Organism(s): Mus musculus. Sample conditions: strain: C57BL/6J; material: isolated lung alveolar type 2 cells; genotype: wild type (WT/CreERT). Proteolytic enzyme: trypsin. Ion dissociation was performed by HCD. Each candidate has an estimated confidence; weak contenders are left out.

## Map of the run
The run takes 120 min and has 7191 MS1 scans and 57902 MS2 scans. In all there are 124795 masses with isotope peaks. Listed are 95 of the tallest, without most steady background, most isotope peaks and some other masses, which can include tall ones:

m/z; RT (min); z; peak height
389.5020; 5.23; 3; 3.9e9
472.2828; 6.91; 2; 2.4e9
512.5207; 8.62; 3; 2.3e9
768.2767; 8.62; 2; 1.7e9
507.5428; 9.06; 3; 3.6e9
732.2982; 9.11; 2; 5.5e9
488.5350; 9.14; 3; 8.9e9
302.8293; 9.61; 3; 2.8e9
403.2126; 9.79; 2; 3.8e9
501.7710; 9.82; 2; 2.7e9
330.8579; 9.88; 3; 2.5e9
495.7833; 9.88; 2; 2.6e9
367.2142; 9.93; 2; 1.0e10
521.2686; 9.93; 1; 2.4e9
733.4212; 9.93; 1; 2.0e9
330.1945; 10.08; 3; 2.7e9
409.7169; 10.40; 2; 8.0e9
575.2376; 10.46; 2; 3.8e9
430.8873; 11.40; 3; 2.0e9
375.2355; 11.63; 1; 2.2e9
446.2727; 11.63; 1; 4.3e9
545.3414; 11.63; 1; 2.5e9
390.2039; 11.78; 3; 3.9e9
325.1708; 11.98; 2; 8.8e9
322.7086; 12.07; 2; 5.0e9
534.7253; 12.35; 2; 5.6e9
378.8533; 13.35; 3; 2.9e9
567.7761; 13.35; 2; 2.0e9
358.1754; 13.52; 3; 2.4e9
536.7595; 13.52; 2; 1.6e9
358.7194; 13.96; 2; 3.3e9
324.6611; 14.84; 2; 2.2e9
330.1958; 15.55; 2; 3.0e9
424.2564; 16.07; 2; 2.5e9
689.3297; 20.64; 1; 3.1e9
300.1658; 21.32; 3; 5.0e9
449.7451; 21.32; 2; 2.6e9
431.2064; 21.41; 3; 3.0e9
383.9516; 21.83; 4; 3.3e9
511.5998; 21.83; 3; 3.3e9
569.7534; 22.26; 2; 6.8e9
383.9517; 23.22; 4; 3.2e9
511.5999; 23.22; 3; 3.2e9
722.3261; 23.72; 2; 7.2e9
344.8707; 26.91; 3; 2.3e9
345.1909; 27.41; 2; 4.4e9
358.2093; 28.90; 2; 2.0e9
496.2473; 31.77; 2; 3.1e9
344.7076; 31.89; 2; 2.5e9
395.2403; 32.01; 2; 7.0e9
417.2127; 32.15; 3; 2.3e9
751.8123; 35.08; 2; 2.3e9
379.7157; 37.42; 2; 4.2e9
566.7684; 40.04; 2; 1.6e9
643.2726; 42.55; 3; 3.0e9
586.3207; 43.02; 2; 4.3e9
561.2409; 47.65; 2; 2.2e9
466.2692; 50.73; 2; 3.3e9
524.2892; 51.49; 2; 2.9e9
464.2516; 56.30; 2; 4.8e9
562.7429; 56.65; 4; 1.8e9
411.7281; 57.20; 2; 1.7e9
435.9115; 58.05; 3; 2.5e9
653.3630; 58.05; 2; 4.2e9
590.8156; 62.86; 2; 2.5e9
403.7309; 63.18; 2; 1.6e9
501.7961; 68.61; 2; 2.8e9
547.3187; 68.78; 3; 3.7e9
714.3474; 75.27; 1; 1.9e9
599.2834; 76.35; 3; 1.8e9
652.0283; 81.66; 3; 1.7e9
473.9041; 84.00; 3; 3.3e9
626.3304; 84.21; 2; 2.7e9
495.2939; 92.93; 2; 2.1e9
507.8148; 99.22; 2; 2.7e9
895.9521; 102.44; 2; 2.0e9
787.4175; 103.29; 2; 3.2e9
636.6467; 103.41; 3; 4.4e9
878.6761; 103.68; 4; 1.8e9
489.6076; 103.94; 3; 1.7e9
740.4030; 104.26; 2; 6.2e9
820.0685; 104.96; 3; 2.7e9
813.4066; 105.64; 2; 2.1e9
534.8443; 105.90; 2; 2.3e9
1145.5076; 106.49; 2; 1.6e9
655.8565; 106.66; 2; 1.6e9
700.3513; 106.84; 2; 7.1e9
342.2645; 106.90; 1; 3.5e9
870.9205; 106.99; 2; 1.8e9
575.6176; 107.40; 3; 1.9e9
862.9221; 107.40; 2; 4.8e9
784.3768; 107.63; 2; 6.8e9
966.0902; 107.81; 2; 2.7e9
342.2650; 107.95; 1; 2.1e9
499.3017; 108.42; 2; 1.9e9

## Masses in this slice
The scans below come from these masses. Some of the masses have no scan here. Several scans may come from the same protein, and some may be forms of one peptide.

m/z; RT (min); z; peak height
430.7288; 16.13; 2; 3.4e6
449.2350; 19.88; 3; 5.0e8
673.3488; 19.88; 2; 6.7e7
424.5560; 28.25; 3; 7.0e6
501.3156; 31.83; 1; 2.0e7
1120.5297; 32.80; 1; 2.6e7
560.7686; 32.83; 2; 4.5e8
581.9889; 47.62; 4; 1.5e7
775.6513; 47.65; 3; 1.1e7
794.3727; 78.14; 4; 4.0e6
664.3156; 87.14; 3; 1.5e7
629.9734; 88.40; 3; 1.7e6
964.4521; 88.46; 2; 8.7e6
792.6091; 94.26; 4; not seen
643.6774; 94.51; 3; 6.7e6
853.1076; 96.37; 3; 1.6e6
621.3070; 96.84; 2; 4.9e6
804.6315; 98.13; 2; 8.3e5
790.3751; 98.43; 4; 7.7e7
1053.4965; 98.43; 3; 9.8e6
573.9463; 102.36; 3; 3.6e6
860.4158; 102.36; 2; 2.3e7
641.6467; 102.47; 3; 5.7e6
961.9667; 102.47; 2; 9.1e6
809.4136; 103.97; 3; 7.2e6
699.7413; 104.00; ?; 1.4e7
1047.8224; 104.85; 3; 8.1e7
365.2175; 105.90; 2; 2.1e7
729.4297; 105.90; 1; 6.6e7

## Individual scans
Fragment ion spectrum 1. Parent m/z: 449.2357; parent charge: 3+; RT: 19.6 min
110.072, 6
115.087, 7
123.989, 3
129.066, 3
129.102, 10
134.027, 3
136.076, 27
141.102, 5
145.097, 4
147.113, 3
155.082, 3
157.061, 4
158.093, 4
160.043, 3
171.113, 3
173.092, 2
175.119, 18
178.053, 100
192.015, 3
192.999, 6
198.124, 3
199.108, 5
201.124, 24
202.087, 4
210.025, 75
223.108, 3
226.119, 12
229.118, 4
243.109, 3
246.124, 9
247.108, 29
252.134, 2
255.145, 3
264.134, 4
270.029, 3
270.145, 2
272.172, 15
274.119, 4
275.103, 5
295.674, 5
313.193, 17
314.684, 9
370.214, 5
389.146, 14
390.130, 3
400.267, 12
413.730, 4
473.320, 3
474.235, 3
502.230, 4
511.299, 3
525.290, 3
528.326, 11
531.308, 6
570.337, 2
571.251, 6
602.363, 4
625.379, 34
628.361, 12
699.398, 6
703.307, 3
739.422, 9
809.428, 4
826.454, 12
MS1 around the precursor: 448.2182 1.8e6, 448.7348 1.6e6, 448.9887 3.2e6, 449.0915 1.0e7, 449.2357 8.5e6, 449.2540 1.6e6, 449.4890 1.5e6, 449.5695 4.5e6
Ranked matches:
1) QYDISNPQKPR [very high, 99%]
Matched peaks: Imm-Y = 136.076, y1-NH3 = 158.093, y1 = 175.119, y2-NH3 = 255.145, a2 = 264.134, y2 = 272.172, b2-H2O = 274.119, b2-NH3 = 275.103, y5^2+ = 313.193, y6^2+ = 370.214, b3-H2O = 389.146, b3-NH3 = 390.130, y3 = 400.267, y7^2+ = 413.730, b4-H2O = 502.230, y4-NH3 = 511.299, y4 = 528.326, y5 = 625.379, b6-H2O = 703.307, y6 = 739.422, y7-NH3 = 809.428, y7 = 826.454

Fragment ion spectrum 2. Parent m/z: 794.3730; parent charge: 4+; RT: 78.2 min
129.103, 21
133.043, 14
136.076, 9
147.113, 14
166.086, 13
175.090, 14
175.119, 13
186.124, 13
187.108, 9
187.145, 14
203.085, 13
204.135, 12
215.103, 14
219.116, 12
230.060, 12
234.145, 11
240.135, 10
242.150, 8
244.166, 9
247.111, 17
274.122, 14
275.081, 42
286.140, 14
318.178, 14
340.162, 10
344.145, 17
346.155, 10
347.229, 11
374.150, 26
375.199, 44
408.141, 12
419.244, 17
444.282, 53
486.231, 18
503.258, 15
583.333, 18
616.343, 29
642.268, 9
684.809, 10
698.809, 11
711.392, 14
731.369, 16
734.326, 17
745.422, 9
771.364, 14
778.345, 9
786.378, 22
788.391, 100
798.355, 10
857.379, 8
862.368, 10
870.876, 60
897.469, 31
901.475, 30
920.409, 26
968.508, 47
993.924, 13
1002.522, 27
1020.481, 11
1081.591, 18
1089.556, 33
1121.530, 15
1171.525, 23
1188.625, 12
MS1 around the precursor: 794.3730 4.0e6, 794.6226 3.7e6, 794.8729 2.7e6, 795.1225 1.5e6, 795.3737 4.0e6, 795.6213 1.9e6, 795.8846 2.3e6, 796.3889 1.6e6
Ranked matches:
1) C(cam)NVSSLHTSHC(cam)LASGEVM(ox)VSTLGDLQGNGK [very high, 99%]
Matched peaks: y1-H2O = 129.103, a1 = 133.043, y1 = 147.113, y2-H2O = 186.124, y2-NH3 = 187.108, y2 = 204.135, internal-VM(ox)-CO = 219.116, internal-LQ = 242.150, internal-VM(ox) = 247.111, internal-C(cam)L = 274.122, b2 = 275.081, internal-GEV = 286.140, y3 = 318.178, a3 = 346.155, b3 = 374.150, y4 = 375.199, y5-NH3 = 486.231, y5 = 503.258, y6 = 616.343, b11^2+ = 642.268, b12^2+ = 698.809, y7 = 731.369, b13^2+ = 734.326, y8-NH3 = 771.364, y8 = 788.391, b7 = 798.355, b16-NH3^2+ = 862.368, b16^2+ = 870.876, y9 = 901.475, b17^2+ = 920.409, b18^2+ = 993.924, y10 = 1002.522, y11 = 1089.556, y12 = 1188.625

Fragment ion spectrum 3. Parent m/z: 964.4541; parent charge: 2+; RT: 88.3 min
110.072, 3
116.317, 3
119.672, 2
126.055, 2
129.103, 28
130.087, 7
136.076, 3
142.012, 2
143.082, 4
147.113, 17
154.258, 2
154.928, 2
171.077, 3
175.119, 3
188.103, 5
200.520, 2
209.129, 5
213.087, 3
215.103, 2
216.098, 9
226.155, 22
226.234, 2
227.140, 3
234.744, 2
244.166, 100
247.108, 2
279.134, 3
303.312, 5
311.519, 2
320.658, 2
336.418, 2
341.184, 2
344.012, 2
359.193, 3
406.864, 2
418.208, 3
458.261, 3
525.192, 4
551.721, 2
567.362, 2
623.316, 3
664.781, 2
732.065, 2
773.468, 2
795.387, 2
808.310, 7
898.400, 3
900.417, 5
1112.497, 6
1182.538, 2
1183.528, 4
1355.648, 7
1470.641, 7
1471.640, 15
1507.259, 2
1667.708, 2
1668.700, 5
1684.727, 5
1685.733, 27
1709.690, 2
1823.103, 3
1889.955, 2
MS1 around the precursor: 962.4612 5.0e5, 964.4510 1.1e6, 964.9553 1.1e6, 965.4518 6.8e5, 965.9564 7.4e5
Ranked matches:
1) NTGTEAPDYLATVDVDPK and a sodium ion in place of a proton (+21.982 Da), position not fixed by the fragments [low, 40%]
Matched peaks: y1-H2O = 129.103, y1-NH3 = 130.087, Imm-Y = 136.076, y1 = 147.113, a2 = 188.103, internal-PD = 213.087, internal-VD = 215.103, b2 = 216.098, y2-H2O = 226.155, y2-NH3 = 227.140, y2 = 244.166, y3-H2O = 341.184, y3 = 359.193, y4 = 458.261, b5 = 525.192, b8 = 808.310, b14 = 1470.641, b16-NH3 = 1667.708, b16 = 1684.727

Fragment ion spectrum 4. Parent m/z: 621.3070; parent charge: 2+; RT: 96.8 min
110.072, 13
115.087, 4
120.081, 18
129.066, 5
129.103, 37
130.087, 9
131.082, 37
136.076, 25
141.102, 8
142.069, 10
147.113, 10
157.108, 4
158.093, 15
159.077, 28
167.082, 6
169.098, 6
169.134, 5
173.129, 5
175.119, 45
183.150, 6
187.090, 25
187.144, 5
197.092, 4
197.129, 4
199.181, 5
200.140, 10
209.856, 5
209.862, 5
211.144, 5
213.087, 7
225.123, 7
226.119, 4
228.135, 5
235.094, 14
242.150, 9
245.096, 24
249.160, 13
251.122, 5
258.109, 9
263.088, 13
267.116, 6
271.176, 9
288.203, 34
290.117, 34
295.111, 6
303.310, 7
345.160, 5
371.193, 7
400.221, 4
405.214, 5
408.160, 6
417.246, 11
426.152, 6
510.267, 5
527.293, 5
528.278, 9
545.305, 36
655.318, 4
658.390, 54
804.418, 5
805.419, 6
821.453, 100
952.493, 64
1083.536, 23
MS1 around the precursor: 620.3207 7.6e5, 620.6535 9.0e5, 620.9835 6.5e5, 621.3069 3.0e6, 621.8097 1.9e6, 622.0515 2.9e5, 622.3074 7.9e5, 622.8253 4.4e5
Ranked matches:
1) SAMMYIQELR [very high, 99%]
Matched peaks: a2 = 131.082, Imm-Y = 136.076, y1-H2O = 157.108, y1-NH3 = 158.093, b2 = 159.077, y1 = 175.119, internal-MM-CO = 235.094, internal-IQ = 242.150, internal-QE = 258.109, internal-MM = 263.088, internal-MY-CO = 267.116, y2-NH3 = 271.176, y2 = 288.203, b3 = 290.117, internal-MY = 295.111, internal-IQE = 371.193, y3-NH3 = 400.221, internal-YIQ = 405.214, y3 = 417.246, internal-MMY = 426.152, y4-H2O = 527.293, y4-NH3 = 528.278, y4 = 545.305, y5 = 658.390, y6-NH3 = 804.418, y6-NH3 M+1 = 805.419, y6 = 821.453, y7 = 952.493, y8 = 1083.536

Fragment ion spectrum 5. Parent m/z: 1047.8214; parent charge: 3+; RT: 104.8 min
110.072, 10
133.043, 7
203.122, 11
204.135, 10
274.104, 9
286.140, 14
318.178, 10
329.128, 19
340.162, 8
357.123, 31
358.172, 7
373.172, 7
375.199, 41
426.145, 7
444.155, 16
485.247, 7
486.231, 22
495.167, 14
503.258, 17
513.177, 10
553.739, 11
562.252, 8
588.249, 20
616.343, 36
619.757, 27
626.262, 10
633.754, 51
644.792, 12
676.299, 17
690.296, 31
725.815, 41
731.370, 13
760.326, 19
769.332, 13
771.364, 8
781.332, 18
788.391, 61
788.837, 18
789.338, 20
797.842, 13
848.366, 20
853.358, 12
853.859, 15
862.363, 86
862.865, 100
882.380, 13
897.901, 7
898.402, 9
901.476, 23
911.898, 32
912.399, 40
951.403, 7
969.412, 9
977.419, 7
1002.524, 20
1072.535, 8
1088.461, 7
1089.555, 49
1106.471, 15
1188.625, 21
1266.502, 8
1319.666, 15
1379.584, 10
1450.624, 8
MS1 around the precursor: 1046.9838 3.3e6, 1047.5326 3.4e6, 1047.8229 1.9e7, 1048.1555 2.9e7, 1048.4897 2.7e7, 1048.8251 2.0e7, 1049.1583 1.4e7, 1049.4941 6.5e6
Compared with scan 2, the neutral mass is about 33.02 Da lighter. Shared peaks include scan 2's y5, y6, y7, y8, y9, y10, y11 and y12. Moved by the same mass, divided by the ion's charge: that scan's b18^2+ to 977.419.
Ranked matches:
1) C(cam)N(-nh3)VSSLHTSHC(cam)LASGEVMVSTLGDLQGNGK [moderate, 75%]
Matched peaks: Imm-H = 110.072, a1 = 133.043, y2 = 204.135, internal-SGE = 274.104, internal-GEV = 286.140, y3 = 318.178, a3 = 329.128, b3 = 357.123, y4-NH3 = 358.172, internal-SGEV = 373.172, y4 = 375.199, b4-H2O = 426.145, b4 = 444.155, y5-NH3 = 486.231, y5 = 503.258, b5-H2O = 513.177, b10^2+ = 553.739, y6 = 616.343, b6-H2O = 626.262, b11^2+ = 633.754, b12^2+ = 690.296, b13^2+ = 725.815, y7 = 731.370, b14-H2O^2+ = 760.326, b14^2+ = 769.332, y8-NH3 = 771.364, b7 = 781.332, y8 = 788.391, b15-H2O^2+ = 788.837, b15-H2O^2+ M+1 = 789.338, b15^2+ = 797.842, b16-H2O^2+ = 853.358, b16-H2O^2+ M+1 = 853.859, b16^2+ = 862.363, b16^2+ M+1 = 862.865, b8 = 882.380, y9 = 901.476, b17^2+ = 911.898, b17^2+ M+1 = 912.399, b9-H2O = 951.403, b9 = 969.412, b18^2+ = 977.419, y10 = 1002.524, y11-NH3 = 1072.535, b10-H2O = 1088.461, y11 = 1089.555, b10 = 1106.471, y12 = 1188.625, b11 = 1266.502, y13 = 1319.666, b12 = 1379.584, b13 = 1450.624

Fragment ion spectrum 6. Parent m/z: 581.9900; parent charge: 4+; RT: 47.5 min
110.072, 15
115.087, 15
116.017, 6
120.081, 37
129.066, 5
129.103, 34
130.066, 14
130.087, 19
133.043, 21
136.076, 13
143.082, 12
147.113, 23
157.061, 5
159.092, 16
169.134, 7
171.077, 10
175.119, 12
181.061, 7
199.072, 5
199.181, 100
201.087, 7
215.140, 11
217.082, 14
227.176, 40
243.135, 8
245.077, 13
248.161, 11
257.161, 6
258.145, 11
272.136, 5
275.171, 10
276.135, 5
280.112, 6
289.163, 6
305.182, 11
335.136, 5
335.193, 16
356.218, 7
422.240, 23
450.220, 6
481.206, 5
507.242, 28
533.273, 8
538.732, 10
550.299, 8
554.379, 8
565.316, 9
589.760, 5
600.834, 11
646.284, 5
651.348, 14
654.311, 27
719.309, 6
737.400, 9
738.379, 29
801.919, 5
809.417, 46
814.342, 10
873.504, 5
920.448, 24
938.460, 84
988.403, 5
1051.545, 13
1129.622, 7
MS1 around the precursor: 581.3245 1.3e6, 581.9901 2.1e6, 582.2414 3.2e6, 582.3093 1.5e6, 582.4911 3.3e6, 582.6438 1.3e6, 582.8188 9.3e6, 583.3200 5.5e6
Ranked matches:
1) DELHHSGWNTC(cam)SSC(cam)FGDSTK [very high, 99%]
Matched peaks: Imm-H = 110.072, Imm-F = 120.081, y1-H2O = 129.103, y1-NH3 = 130.087, Imm-C(cam) = 133.043, y1 = 147.113, a2 = 217.082, b2 = 245.077, y2 = 248.161, y3 = 335.193, y4 = 450.220, y5 = 507.242, b9^2+ = 538.732, y6 = 654.311, b6 = 719.309, y7 = 814.342, y9 = 988.403
Probable second peptide in the scan: LLEASTQFQK (2+), giving b2 = 227.176, y2 = 275.171, b3 = 356.218, y3 = 422.240, y4 = 550.299, y5 = 651.348, y6 = 738.379, y7 = 809.417, y8 = 938.460, y9 = 1051.545

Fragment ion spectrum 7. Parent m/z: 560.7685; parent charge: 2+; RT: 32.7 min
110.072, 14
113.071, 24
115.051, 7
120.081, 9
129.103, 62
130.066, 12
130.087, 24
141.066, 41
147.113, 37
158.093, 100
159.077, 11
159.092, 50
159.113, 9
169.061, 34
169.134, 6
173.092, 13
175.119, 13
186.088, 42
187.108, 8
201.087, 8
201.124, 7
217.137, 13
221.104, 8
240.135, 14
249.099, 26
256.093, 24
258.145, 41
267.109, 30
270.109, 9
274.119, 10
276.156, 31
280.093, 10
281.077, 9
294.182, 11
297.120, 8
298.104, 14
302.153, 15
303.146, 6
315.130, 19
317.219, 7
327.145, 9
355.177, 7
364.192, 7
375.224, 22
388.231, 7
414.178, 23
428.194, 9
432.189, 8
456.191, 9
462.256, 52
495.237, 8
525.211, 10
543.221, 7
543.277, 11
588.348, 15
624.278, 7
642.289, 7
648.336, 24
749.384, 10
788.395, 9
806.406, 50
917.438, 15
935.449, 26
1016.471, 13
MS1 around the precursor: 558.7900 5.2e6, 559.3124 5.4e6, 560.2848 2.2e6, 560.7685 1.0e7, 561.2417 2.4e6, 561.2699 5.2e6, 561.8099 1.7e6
Ranked matches:
1) NAEGTWSVEK [very high, 99%]
Matched peaks: y1-H2O = 129.103, y1-NH3 = 130.087, internal-GT-H2O = 141.066, y1 = 147.113, a2 = 158.093, internal-GT = 159.077, Imm-W = 159.092, internal-SV-CO = 159.113, b2-NH3 = 169.061, internal-AE-CO = 173.092, b2 = 186.088, internal-SV = 187.108, internal-AE = 201.087, y2-H2O = 258.145, internal-WS = 274.119, y2 = 276.156, b3-H2O = 297.120, b3-NH3 = 298.104, b3 = 315.130, y3 = 375.224, internal-GTWS = 432.189, y4 = 462.256, y9-NH3^2+ = 495.237, y5 = 648.336, y6 = 749.384, y7-H2O = 788.395, y7 = 806.406, y8-H2O = 917.438, y8 = 935.449

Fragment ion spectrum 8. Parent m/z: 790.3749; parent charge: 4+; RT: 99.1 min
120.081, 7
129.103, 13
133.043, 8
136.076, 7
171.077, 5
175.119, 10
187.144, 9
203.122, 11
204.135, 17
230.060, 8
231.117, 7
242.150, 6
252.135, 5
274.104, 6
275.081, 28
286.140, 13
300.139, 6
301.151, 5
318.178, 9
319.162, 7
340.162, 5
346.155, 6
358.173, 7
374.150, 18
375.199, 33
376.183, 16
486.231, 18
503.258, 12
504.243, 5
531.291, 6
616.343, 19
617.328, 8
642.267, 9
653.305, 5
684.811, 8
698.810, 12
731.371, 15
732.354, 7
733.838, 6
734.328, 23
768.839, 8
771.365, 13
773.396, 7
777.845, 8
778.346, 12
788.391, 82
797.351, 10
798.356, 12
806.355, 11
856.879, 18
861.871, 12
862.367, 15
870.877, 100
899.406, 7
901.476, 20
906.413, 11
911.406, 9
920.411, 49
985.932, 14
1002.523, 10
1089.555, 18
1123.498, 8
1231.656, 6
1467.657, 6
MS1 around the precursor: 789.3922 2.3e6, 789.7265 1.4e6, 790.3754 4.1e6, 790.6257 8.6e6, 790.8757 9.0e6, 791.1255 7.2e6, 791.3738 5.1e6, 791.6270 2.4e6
Against scan 2, the neutral mass is about 15.99 Da lighter. Recurring here: that scan's y4, y5, y6, y7, y8, y9, y10 and y11. Moved by the same mass, divided by the ion's charge: that scan's b18^2+ to 985.932.
Ranked matches:
1) C(cam)NVSSLHTSHC(cam)LASGEVMVSTLGDLQGNGK [very high, 99%]
Matched peaks: y1-H2O = 129.103, a1 = 133.043, internal-VM-CO = 203.122, y2 = 204.135, internal-VM = 231.117, internal-LQ = 242.150, y5^2+ = 252.135, internal-SGE = 274.104, b2 = 275.081, internal-GEV = 286.140, y3-NH3 = 301.151, y3 = 318.178, a3 = 346.155, y4-NH3 = 358.173, b3 = 374.150, y4 = 375.199, y5-NH3 = 486.231, y5 = 503.258, y6 = 616.343, b11^2+ = 642.267, b12^2+ = 698.810, y7 = 731.371, b13^2+ = 734.328, b14-H2O^2+ = 768.839, y8-NH3 = 771.365, b14^2+ = 777.845, b14^2+ M+1 = 778.346, y8 = 788.391, b15-H2O^2+ = 797.351, b7 = 798.356, b15^2+ = 806.355, b16-H2O^2+ = 861.871, b16-NH3^2+ = 862.367, b16^2+ = 870.877, b8 = 899.406, y9 = 901.476, b17-H2O^2+ = 911.406, b17^2+ = 920.411, b18^2+ = 985.932, y10 = 1002.523, y11 = 1089.555, b10 = 1123.498, b13 = 1467.657

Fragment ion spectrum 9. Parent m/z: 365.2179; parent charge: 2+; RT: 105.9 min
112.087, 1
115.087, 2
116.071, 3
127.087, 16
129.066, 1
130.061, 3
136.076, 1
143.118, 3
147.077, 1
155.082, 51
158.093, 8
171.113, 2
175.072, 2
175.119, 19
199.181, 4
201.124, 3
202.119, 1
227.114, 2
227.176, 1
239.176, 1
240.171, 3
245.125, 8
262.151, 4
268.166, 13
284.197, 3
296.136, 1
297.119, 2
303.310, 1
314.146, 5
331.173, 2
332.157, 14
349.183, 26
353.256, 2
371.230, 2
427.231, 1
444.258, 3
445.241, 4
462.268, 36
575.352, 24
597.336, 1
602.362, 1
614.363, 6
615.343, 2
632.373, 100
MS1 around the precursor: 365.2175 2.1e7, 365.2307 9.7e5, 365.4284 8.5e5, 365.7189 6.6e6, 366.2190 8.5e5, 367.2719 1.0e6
Ranked matches:
1) PGLISSR [very high, 99%]
Matched peaks: Imm-R-NH3 = 112.087, a2 = 127.087, internal-GL-CO = 143.118, internal-SS-CO = 147.077, b2 = 155.082, y1-NH3 = 158.093, internal-GL = 171.113, internal-SS = 175.072, y1 = 175.119, internal-LI-CO = 199.181, internal-IS = 201.124, internal-LI = 227.176, a3 = 240.171, y2-NH3 = 245.125, y2 = 262.151, b3 = 268.166, internal-GLI = 284.197, y3-H2O = 331.173, y3-NH3 = 332.157, y3 = 349.183, internal-GLIS = 371.230, y4-H2O = 444.258, y4-NH3 = 445.241, y4 = 462.268, y5 = 575.352, y6-H2O = 614.363, y6-NH3 = 615.343, y6 = 632.373

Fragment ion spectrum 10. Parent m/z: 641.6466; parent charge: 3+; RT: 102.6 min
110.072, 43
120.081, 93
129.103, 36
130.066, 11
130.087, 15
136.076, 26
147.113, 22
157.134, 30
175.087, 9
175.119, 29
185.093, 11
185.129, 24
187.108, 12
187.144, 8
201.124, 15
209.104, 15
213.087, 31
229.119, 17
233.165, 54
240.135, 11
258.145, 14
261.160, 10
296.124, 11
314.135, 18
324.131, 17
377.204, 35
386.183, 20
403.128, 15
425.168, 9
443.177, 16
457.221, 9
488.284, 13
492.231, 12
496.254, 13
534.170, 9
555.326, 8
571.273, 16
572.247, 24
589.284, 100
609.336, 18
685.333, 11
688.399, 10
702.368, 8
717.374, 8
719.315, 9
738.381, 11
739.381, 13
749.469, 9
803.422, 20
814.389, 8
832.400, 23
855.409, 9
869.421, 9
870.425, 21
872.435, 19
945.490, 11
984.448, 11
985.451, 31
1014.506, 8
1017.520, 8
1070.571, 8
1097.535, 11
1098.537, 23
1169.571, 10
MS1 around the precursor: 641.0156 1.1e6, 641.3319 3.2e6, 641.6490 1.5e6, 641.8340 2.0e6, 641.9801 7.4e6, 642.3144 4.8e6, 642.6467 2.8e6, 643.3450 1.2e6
Ranked matches:
1) EGSM(ox)MLQIDVDTVNGGLK [high, 85%]
Matched peaks: y1-H2O = 129.103, y1-NH3 = 130.087, y1 = 147.113, b4-H2O = 403.128, y5 = 488.284, b5-H2O = 534.170, y7 = 688.399, y8 = 803.422, y10 = 1017.520
Probable second peptide in the scan: LALDMEISAYR (2+), giving y1 = 175.119, b2 = 185.129, y4 = 496.254, y5 = 609.336, y6 = 738.381, y7 = 869.421, y8 = 984.448, y9 = 1097.535

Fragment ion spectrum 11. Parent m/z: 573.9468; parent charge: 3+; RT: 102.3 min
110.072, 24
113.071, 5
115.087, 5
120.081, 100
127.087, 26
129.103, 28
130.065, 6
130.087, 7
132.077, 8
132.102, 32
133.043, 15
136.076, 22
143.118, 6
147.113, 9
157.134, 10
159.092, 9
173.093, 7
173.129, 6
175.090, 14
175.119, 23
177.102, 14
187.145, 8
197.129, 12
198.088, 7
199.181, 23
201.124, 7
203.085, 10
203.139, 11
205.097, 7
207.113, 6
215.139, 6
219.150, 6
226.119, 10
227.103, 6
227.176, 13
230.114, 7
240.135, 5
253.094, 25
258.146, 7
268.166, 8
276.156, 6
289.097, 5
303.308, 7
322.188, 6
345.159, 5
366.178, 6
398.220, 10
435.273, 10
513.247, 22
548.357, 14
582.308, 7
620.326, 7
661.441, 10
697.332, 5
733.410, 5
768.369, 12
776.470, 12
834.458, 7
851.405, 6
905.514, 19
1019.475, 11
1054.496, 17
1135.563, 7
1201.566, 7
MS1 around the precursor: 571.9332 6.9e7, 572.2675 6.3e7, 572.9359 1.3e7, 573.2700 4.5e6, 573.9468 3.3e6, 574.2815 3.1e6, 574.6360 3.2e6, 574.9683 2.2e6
Ranked matches:
1) FLHDPSATQGFVGC(cam)AL [very high, 99%]
Matched peaks: Imm-H = 110.072, Imm-F = 120.081, y1 = 132.102, Imm-C(cam) = 133.043, y2 = 203.139, internal-GC(cam)A = 289.097, y3-H2O = 345.159, internal-LHD = 366.178, b3 = 398.220, b4 = 513.247, b6 = 697.332, b7 = 768.369, y8 = 851.405, b10 = 1054.496, b11 = 1201.566

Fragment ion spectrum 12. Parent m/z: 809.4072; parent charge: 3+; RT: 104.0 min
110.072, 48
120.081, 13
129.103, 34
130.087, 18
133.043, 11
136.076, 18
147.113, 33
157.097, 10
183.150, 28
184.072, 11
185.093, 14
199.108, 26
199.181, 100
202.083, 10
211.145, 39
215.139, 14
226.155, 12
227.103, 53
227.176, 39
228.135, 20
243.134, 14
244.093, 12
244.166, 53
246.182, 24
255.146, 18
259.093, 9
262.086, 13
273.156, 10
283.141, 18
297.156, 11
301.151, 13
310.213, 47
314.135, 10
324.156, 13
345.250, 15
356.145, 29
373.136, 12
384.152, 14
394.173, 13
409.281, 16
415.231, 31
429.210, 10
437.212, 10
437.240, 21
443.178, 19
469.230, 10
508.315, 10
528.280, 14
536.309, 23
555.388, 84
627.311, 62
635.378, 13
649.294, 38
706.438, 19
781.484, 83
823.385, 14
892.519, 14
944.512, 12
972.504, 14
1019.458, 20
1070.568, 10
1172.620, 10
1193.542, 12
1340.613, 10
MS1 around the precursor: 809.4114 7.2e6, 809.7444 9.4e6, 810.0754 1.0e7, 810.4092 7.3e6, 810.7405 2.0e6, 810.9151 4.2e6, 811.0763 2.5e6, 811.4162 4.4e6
Ranked matches:
1) GGSVQVLEDQELTC(cam)Q(deam)PEPLVVK [moderate, 65%]
2) GGSVQVLEDQ(deam)ELTC(cam)QPEPLVVK [very low, 20%]
These differ only in where the modification sits.
Matched peaks for the leading candidate: y1-H2O = 129.103, y1-NH3 = 130.087, Imm-C(cam) = 133.043, y1 = 147.113, b3-H2O = 184.072, b3 = 202.083, y2 = 246.182, a4 = 273.156, b4-H2O = 283.141, b4 = 301.151, internal-PLV = 310.213, internal-PEP = 324.156, y3 = 345.250, internal-Q(deam)PE = 356.145, internal-EDQ = 373.136, internal-PLVV = 409.281, b5 = 429.210, internal-PEPL = 437.240, b6 = 528.280, internal-PEPLV = 536.309, y5 = 555.388, internal-PEPLVV = 635.378, y7 = 781.484, y8-H2O = 892.519

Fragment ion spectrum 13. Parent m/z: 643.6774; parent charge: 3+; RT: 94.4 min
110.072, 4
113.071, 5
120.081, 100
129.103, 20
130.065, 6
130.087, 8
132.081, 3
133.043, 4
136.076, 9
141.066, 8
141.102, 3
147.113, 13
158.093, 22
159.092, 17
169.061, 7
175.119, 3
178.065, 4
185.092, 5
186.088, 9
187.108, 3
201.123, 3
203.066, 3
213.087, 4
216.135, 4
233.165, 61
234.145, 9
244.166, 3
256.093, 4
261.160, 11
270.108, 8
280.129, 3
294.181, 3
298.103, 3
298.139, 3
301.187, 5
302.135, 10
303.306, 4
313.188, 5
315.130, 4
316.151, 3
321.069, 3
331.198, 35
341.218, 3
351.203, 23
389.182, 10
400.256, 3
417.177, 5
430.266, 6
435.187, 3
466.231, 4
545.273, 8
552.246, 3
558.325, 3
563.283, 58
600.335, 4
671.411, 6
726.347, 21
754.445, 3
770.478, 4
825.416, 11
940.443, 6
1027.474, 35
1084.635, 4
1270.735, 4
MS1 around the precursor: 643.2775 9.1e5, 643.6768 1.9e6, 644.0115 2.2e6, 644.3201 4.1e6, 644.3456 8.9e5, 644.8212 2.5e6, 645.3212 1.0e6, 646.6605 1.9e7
Compared with scan 7, the neutral mass is about 808.49 Da heavier. Shared peaks include that scan's b2, b3 and y1. Shifted by that mass: scan 7's y2 to 1084.635 (y9 here), y4 to 1270.735 (y11 here).
Ranked matches:
1) NAEGTWSVEK(cam)VIQVPSK [moderate, 70%]
2) NAEGTWSVE(cam)KVIQVPSK [very low, 5%]
These differ only in where the modification sits.
Matched peaks for the leading candidate: y1-H2O = 129.103, y1-NH3 = 130.087, y1 = 147.113, a2 = 158.093, Imm-W = 159.092, b2-NH3 = 169.061, b2 = 186.088, y2-H2O = 216.135, y2 = 234.145, b3-NH3 = 298.103, internal-SVE-H2O = 298.139, y3-H2O = 313.188, b3 = 315.130, internal-SVE = 316.151, y3 = 331.198, internal-VIQ = 341.218, y4 = 430.266, y5 = 558.325, y6 = 671.411, y7 = 770.478, y9 = 1084.635, y11 = 1270.735

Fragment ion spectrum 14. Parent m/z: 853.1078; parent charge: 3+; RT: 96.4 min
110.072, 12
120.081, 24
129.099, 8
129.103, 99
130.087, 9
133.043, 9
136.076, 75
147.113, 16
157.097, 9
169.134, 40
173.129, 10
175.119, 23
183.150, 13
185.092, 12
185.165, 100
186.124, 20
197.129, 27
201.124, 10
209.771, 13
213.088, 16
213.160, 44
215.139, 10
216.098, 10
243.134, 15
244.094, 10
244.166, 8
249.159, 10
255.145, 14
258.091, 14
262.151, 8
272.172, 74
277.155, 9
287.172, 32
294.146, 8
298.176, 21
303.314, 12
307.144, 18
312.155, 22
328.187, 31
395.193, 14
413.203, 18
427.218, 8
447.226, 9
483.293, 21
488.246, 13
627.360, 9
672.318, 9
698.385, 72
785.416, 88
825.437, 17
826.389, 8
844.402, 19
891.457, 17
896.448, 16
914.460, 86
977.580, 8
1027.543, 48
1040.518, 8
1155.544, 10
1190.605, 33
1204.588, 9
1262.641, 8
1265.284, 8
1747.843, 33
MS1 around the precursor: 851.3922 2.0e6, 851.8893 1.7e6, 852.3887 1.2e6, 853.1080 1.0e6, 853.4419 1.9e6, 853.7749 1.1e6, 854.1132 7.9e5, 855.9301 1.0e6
Ranked matches:
1) VIDPVTGKPC(cam)AGTAYLESPLSEPR [high, 90%]
Matched peaks: Imm-C(cam) = 133.043, Imm-Y = 136.076, internal-SP-CO = 157.097, internal-PV-CO = 169.134, internal-VT-CO = 173.129, y1 = 175.119, internal-SP = 185.092, a2 = 185.165, internal-GK = 186.124, internal-PV = 197.129, internal-VT = 201.124, internal-DP = 213.088, b2 = 213.160, internal-LE-CO = 215.139, internal-LE = 243.134, internal-YL-CO = 249.159, y2-NH3 = 255.145, internal-PC(cam) = 258.091, y2 = 272.172, internal-YL = 277.155, internal-TGK = 287.172, internal-PVT = 298.176, internal-DPV = 312.155, b3 = 328.187, internal-DPVT = 413.203, internal-LESP = 427.218, internal-PVTGK = 483.293, y4 = 488.246, y6 = 698.385, y7 = 785.416, y8-H2O = 896.448, y8 = 914.460, y9 = 1027.543, y10 = 1190.605, y16 = 1747.843

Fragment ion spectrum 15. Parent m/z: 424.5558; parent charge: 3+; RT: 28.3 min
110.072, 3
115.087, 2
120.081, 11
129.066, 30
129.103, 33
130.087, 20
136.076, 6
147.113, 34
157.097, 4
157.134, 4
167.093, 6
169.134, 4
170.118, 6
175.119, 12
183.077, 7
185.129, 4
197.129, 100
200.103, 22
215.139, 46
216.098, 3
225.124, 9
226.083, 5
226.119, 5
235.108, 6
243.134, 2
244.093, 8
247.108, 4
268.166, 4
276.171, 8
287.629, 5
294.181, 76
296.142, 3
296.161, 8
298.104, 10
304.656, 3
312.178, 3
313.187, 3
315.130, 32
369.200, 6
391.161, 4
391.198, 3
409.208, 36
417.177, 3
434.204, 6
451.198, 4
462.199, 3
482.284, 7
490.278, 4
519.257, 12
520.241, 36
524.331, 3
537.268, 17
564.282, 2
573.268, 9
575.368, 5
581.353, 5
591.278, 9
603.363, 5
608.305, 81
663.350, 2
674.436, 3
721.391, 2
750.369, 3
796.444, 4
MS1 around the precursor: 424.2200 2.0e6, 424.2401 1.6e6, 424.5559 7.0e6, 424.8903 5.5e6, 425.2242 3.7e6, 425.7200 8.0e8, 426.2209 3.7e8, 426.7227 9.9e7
Ranked matches:
1) SPQYSQVIH(cam)R [low, 40%]
Matched peaks: Imm-H = 110.072, Imm-Y = 136.076, a2 = 157.097, y1 = 175.119, y2 = 369.200, y3 = 482.284, y4 = 581.353, y6 = 796.444

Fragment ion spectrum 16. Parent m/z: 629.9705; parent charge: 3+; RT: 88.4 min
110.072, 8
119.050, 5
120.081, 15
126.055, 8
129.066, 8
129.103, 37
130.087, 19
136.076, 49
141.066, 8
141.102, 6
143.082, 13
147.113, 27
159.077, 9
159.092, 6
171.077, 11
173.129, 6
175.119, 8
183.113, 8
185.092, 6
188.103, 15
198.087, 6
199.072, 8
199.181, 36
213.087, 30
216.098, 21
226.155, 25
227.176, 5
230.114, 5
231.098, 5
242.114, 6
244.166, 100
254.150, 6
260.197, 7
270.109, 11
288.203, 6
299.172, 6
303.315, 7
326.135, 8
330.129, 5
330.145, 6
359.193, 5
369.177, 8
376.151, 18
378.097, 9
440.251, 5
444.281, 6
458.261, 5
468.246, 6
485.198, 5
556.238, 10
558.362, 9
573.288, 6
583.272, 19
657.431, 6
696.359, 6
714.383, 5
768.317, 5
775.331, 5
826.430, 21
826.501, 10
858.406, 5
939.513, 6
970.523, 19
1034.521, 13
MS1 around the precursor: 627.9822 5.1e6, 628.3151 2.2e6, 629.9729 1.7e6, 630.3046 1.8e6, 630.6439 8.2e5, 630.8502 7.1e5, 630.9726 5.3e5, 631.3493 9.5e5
Ranked matches:
1) NTGTEAPDYLAT(-h2o)VDVDPK [moderate, 75%]
Matched peaks: y1-H2O = 129.103, y1-NH3 = 130.087, Imm-Y = 136.076, y1 = 147.113, a2 = 188.103, b2-H2O = 198.087, b2-NH3 = 199.072, b2 = 216.098, y2-H2O = 226.155, y2 = 244.166, internal-AT(-h2o)V = 254.150, internal-DVD = 330.129, y3 = 359.193, internal-AT(-h2o)VD = 369.177, internal-PDY = 376.151, y4-H2O = 440.251, y4 = 458.261, b5-H2O = 485.198, b6-H2O = 556.238, y5 = 573.288, b8-H2O = 768.317, y8 = 826.430, y9 = 939.513

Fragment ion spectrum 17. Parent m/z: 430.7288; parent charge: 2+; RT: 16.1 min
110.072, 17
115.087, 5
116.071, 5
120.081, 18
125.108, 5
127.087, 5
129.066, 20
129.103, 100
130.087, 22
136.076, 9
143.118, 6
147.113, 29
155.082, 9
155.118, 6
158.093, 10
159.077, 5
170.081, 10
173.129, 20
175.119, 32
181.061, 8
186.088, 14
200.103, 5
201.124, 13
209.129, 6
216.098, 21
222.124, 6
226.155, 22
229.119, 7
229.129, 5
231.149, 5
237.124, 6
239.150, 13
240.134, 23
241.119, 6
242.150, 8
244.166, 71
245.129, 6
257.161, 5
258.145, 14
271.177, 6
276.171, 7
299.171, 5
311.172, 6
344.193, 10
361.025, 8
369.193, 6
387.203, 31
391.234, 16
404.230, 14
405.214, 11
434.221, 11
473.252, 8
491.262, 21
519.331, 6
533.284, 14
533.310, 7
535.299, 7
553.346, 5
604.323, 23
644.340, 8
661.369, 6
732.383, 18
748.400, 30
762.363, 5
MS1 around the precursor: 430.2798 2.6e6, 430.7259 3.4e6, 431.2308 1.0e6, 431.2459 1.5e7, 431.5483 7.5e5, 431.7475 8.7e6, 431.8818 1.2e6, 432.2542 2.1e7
Ranked matches:
1) GAGAAVQMR [high, 90%]
Matched peaks: b2 = 129.066, a3 = 158.093, y1 = 175.119, b3 = 186.088, y3 = 434.221, y4 = 533.284, y5 = 604.323, y7 = 732.383

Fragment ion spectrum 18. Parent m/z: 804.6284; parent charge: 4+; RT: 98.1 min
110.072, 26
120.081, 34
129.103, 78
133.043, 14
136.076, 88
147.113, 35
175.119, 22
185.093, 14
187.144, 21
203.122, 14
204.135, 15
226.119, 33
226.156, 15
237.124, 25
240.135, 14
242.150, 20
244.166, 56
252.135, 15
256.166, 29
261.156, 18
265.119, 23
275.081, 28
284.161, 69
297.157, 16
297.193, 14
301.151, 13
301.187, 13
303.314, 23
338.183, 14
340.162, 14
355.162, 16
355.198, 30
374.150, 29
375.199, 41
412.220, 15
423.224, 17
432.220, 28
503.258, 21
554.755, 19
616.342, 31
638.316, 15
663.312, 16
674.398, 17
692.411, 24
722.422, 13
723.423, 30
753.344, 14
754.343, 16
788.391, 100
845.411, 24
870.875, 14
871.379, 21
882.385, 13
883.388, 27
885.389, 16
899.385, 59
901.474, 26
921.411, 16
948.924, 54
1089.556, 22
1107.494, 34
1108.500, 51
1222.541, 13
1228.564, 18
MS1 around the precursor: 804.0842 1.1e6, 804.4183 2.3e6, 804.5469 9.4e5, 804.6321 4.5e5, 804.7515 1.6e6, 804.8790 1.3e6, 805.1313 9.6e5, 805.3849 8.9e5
Ranked matches:
1) C(cam)NVSSLHTSH(cam)C(cam)LASGEVMVSTLGDLQGNGK [very low, 20%]
2) C(cam)NVSSLH(cam)TSHC(cam)LASGEVMVSTLGDLQGNGK [very low, 15%]
These differ only in where the modification sits.
Matched peaks for the leading candidate: Imm-H = 110.072, y1-H2O = 129.103, a1 = 133.043, y1 = 147.113, y2 = 204.135, y5^2+ = 252.135, b2 = 275.081, y3-NH3 = 301.151, internal-SLH = 338.183, b3 = 374.150, y4 = 375.199, y5 = 503.258, y6 = 616.342, y8 = 788.391, b8-NH3 = 882.385, b16^2+ = 899.385, y9 = 901.474, b17^2+ = 948.924, y11 = 1089.556, b20^2+ = 1107.494

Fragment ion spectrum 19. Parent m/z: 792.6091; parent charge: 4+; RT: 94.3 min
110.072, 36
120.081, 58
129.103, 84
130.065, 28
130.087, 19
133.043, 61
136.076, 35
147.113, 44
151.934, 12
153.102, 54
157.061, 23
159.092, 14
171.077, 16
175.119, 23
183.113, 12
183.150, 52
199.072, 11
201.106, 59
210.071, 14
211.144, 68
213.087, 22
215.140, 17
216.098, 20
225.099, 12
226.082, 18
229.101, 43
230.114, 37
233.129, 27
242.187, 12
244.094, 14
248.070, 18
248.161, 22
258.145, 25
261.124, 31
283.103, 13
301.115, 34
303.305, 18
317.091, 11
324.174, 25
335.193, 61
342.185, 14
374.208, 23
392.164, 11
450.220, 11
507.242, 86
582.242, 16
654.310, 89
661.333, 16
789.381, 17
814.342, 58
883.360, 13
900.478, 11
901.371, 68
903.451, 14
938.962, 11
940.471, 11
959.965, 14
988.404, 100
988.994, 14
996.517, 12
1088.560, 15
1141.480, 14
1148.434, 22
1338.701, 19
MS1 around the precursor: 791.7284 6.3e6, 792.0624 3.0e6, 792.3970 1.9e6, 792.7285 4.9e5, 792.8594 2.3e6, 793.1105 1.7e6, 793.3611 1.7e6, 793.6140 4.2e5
Compared with scan 6, the neutral mass is about 842.48 Da heavier. The peaks in common include scan 6's y1, y2, y3, y4, y5, y6, y7 and y9. Shifted by that mass, divided by the ion's charge: that scan's b9^2+ to 959.965 (b16^2+ here).
Ranked matches:
1) LPMPYLKDELHHSGWNTC(cam)SSC(cam)FGDSTK [very high, 99%]
Matched peaks: Imm-H = 110.072, Imm-F = 120.081, y1-H2O = 129.103, y1-NH3 = 130.087, Imm-C(cam) = 133.043, Imm-Y = 136.076, y1 = 147.113, a2 = 183.150, internal-PM-CO = 201.106, b2 = 211.144, internal-NT = 216.098, internal-HS = 225.099, internal-PM = 229.101, internal-PY-CO = 233.129, internal-LK = 242.187, internal-C(cam)S = 248.070, y2 = 248.161, internal-PY = 261.124, b3-H2O = 324.174, y3 = 335.193, b3 = 342.185, internal-PYL = 374.208, internal-MPY = 392.164, y4 = 450.220, y5 = 507.242, y6 = 654.310, y7 = 814.342, y8-H2O = 883.360, y8 = 901.371, b16^2+ = 959.965, y9 = 988.404, y10 = 1148.434

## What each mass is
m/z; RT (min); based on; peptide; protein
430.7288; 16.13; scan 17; GAGAAVQMR; Scrib
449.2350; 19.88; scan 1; QYDISNPQKPR; Selenbp1 (or a close relative)
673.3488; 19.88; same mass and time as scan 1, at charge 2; QYDISNPQKPR; Selenbp1 (or a close relative)
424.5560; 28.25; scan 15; SPQYSQVIH(cam)R (only a guess); Selenbp1 (or a close relative), if the peptide is right
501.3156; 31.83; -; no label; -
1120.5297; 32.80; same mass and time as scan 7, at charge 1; NAEGTWSVEK; Selenbp1
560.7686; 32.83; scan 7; NAEGTWSVEK; Selenbp1
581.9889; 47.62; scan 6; DELHHSGWNTC(cam)SSC(cam)FGDSTK; Selenbp1 (or a close relative)
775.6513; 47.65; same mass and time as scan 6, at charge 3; DELHHSGWNTC(cam)SSC(cam)FGDSTK; Selenbp1 (or a close relative)
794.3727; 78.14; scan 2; C(cam)NVSSLHTSHC(cam)LASGEVM(ox)VSTLGDLQGNGK; Selenbp1
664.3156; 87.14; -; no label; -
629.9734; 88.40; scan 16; NTGTEAPDYLAT(-h2o)VDVDPK (uncertain); Selenbp1 (or a close relative), if the peptide is right
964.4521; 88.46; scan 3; NTGTEAPDYLATVDVDPK, carrying a sodium ion in place of a proton (+21.982 Da) at an undetermined site (only a guess); Selenbp1 (or a close relative), if the peptide is right
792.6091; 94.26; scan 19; LPMPYLKDELHHSGWNTC(cam)SSC(cam)FGDSTK; Selenbp1 (or a close relative)
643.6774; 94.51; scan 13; NAEGTWSVEK(cam)VIQVPSK (uncertain); Selenbp1, if the peptide is right
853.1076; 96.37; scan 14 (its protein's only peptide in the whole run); VIDPVTGKPC(cam)AGTAYLESPLSEPR; Mrps17 (rests on one peptide)
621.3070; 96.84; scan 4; SAMMYIQELR; Diaph1
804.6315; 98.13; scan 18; C(cam)NVSSLHTSH(cam)C(cam)LASGEVMVSTLGDLQGNGK (only a guess); Selenbp1, if the peptide is right
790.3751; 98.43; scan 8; C(cam)NVSSLHTSHC(cam)LASGEVMVSTLGDLQGNGK; Selenbp1
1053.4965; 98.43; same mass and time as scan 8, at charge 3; C(cam)NVSSLHTSHC(cam)LASGEVMVSTLGDLQGNGK; Selenbp1
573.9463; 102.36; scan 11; FLHDPSATQGFVGC(cam)AL; Selenbp1 (or a close relative)
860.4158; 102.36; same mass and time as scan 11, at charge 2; FLHDPSATQGFVGC(cam)AL; Selenbp1 (or a close relative)
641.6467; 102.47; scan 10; EGSM(ox)MLQIDVDTVNGGLK; Selenbp1
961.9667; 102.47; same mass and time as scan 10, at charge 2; EGSM(ox)MLQIDVDTVNGGLK; Selenbp1
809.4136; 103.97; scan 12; GGSVQVLEDQELTC(cam)Q(deam)PEPLVVK (site uncertain); Selenbp1 (or a close relative)
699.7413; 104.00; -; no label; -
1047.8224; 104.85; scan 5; C(cam)N(-nh3)VSSLHTSHC(cam)LASGEVMVSTLGDLQGNGK (uncertain); Selenbp1, if the peptide is right
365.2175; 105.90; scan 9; PGLISSR; Selenbp1 (or a close relative)
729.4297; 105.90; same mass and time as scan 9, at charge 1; PGLISSR; Selenbp1 (or a close relative)

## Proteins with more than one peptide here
- Scans 1, 2, 6, 7, 8, 9, 10, 11, 12 and 19: 9 peptides of Methanethiol oxidase (Selenbp1, P17563). These scans cover residues 63-89, 97-103, 131-160, 255-270, 280-289, 334-344, 358-379 and 420-437 of its 472 residues. 6 of the peptides could also come from a close relative. Scans 3, 5, 13, 15, 16 and 18 may belong here too.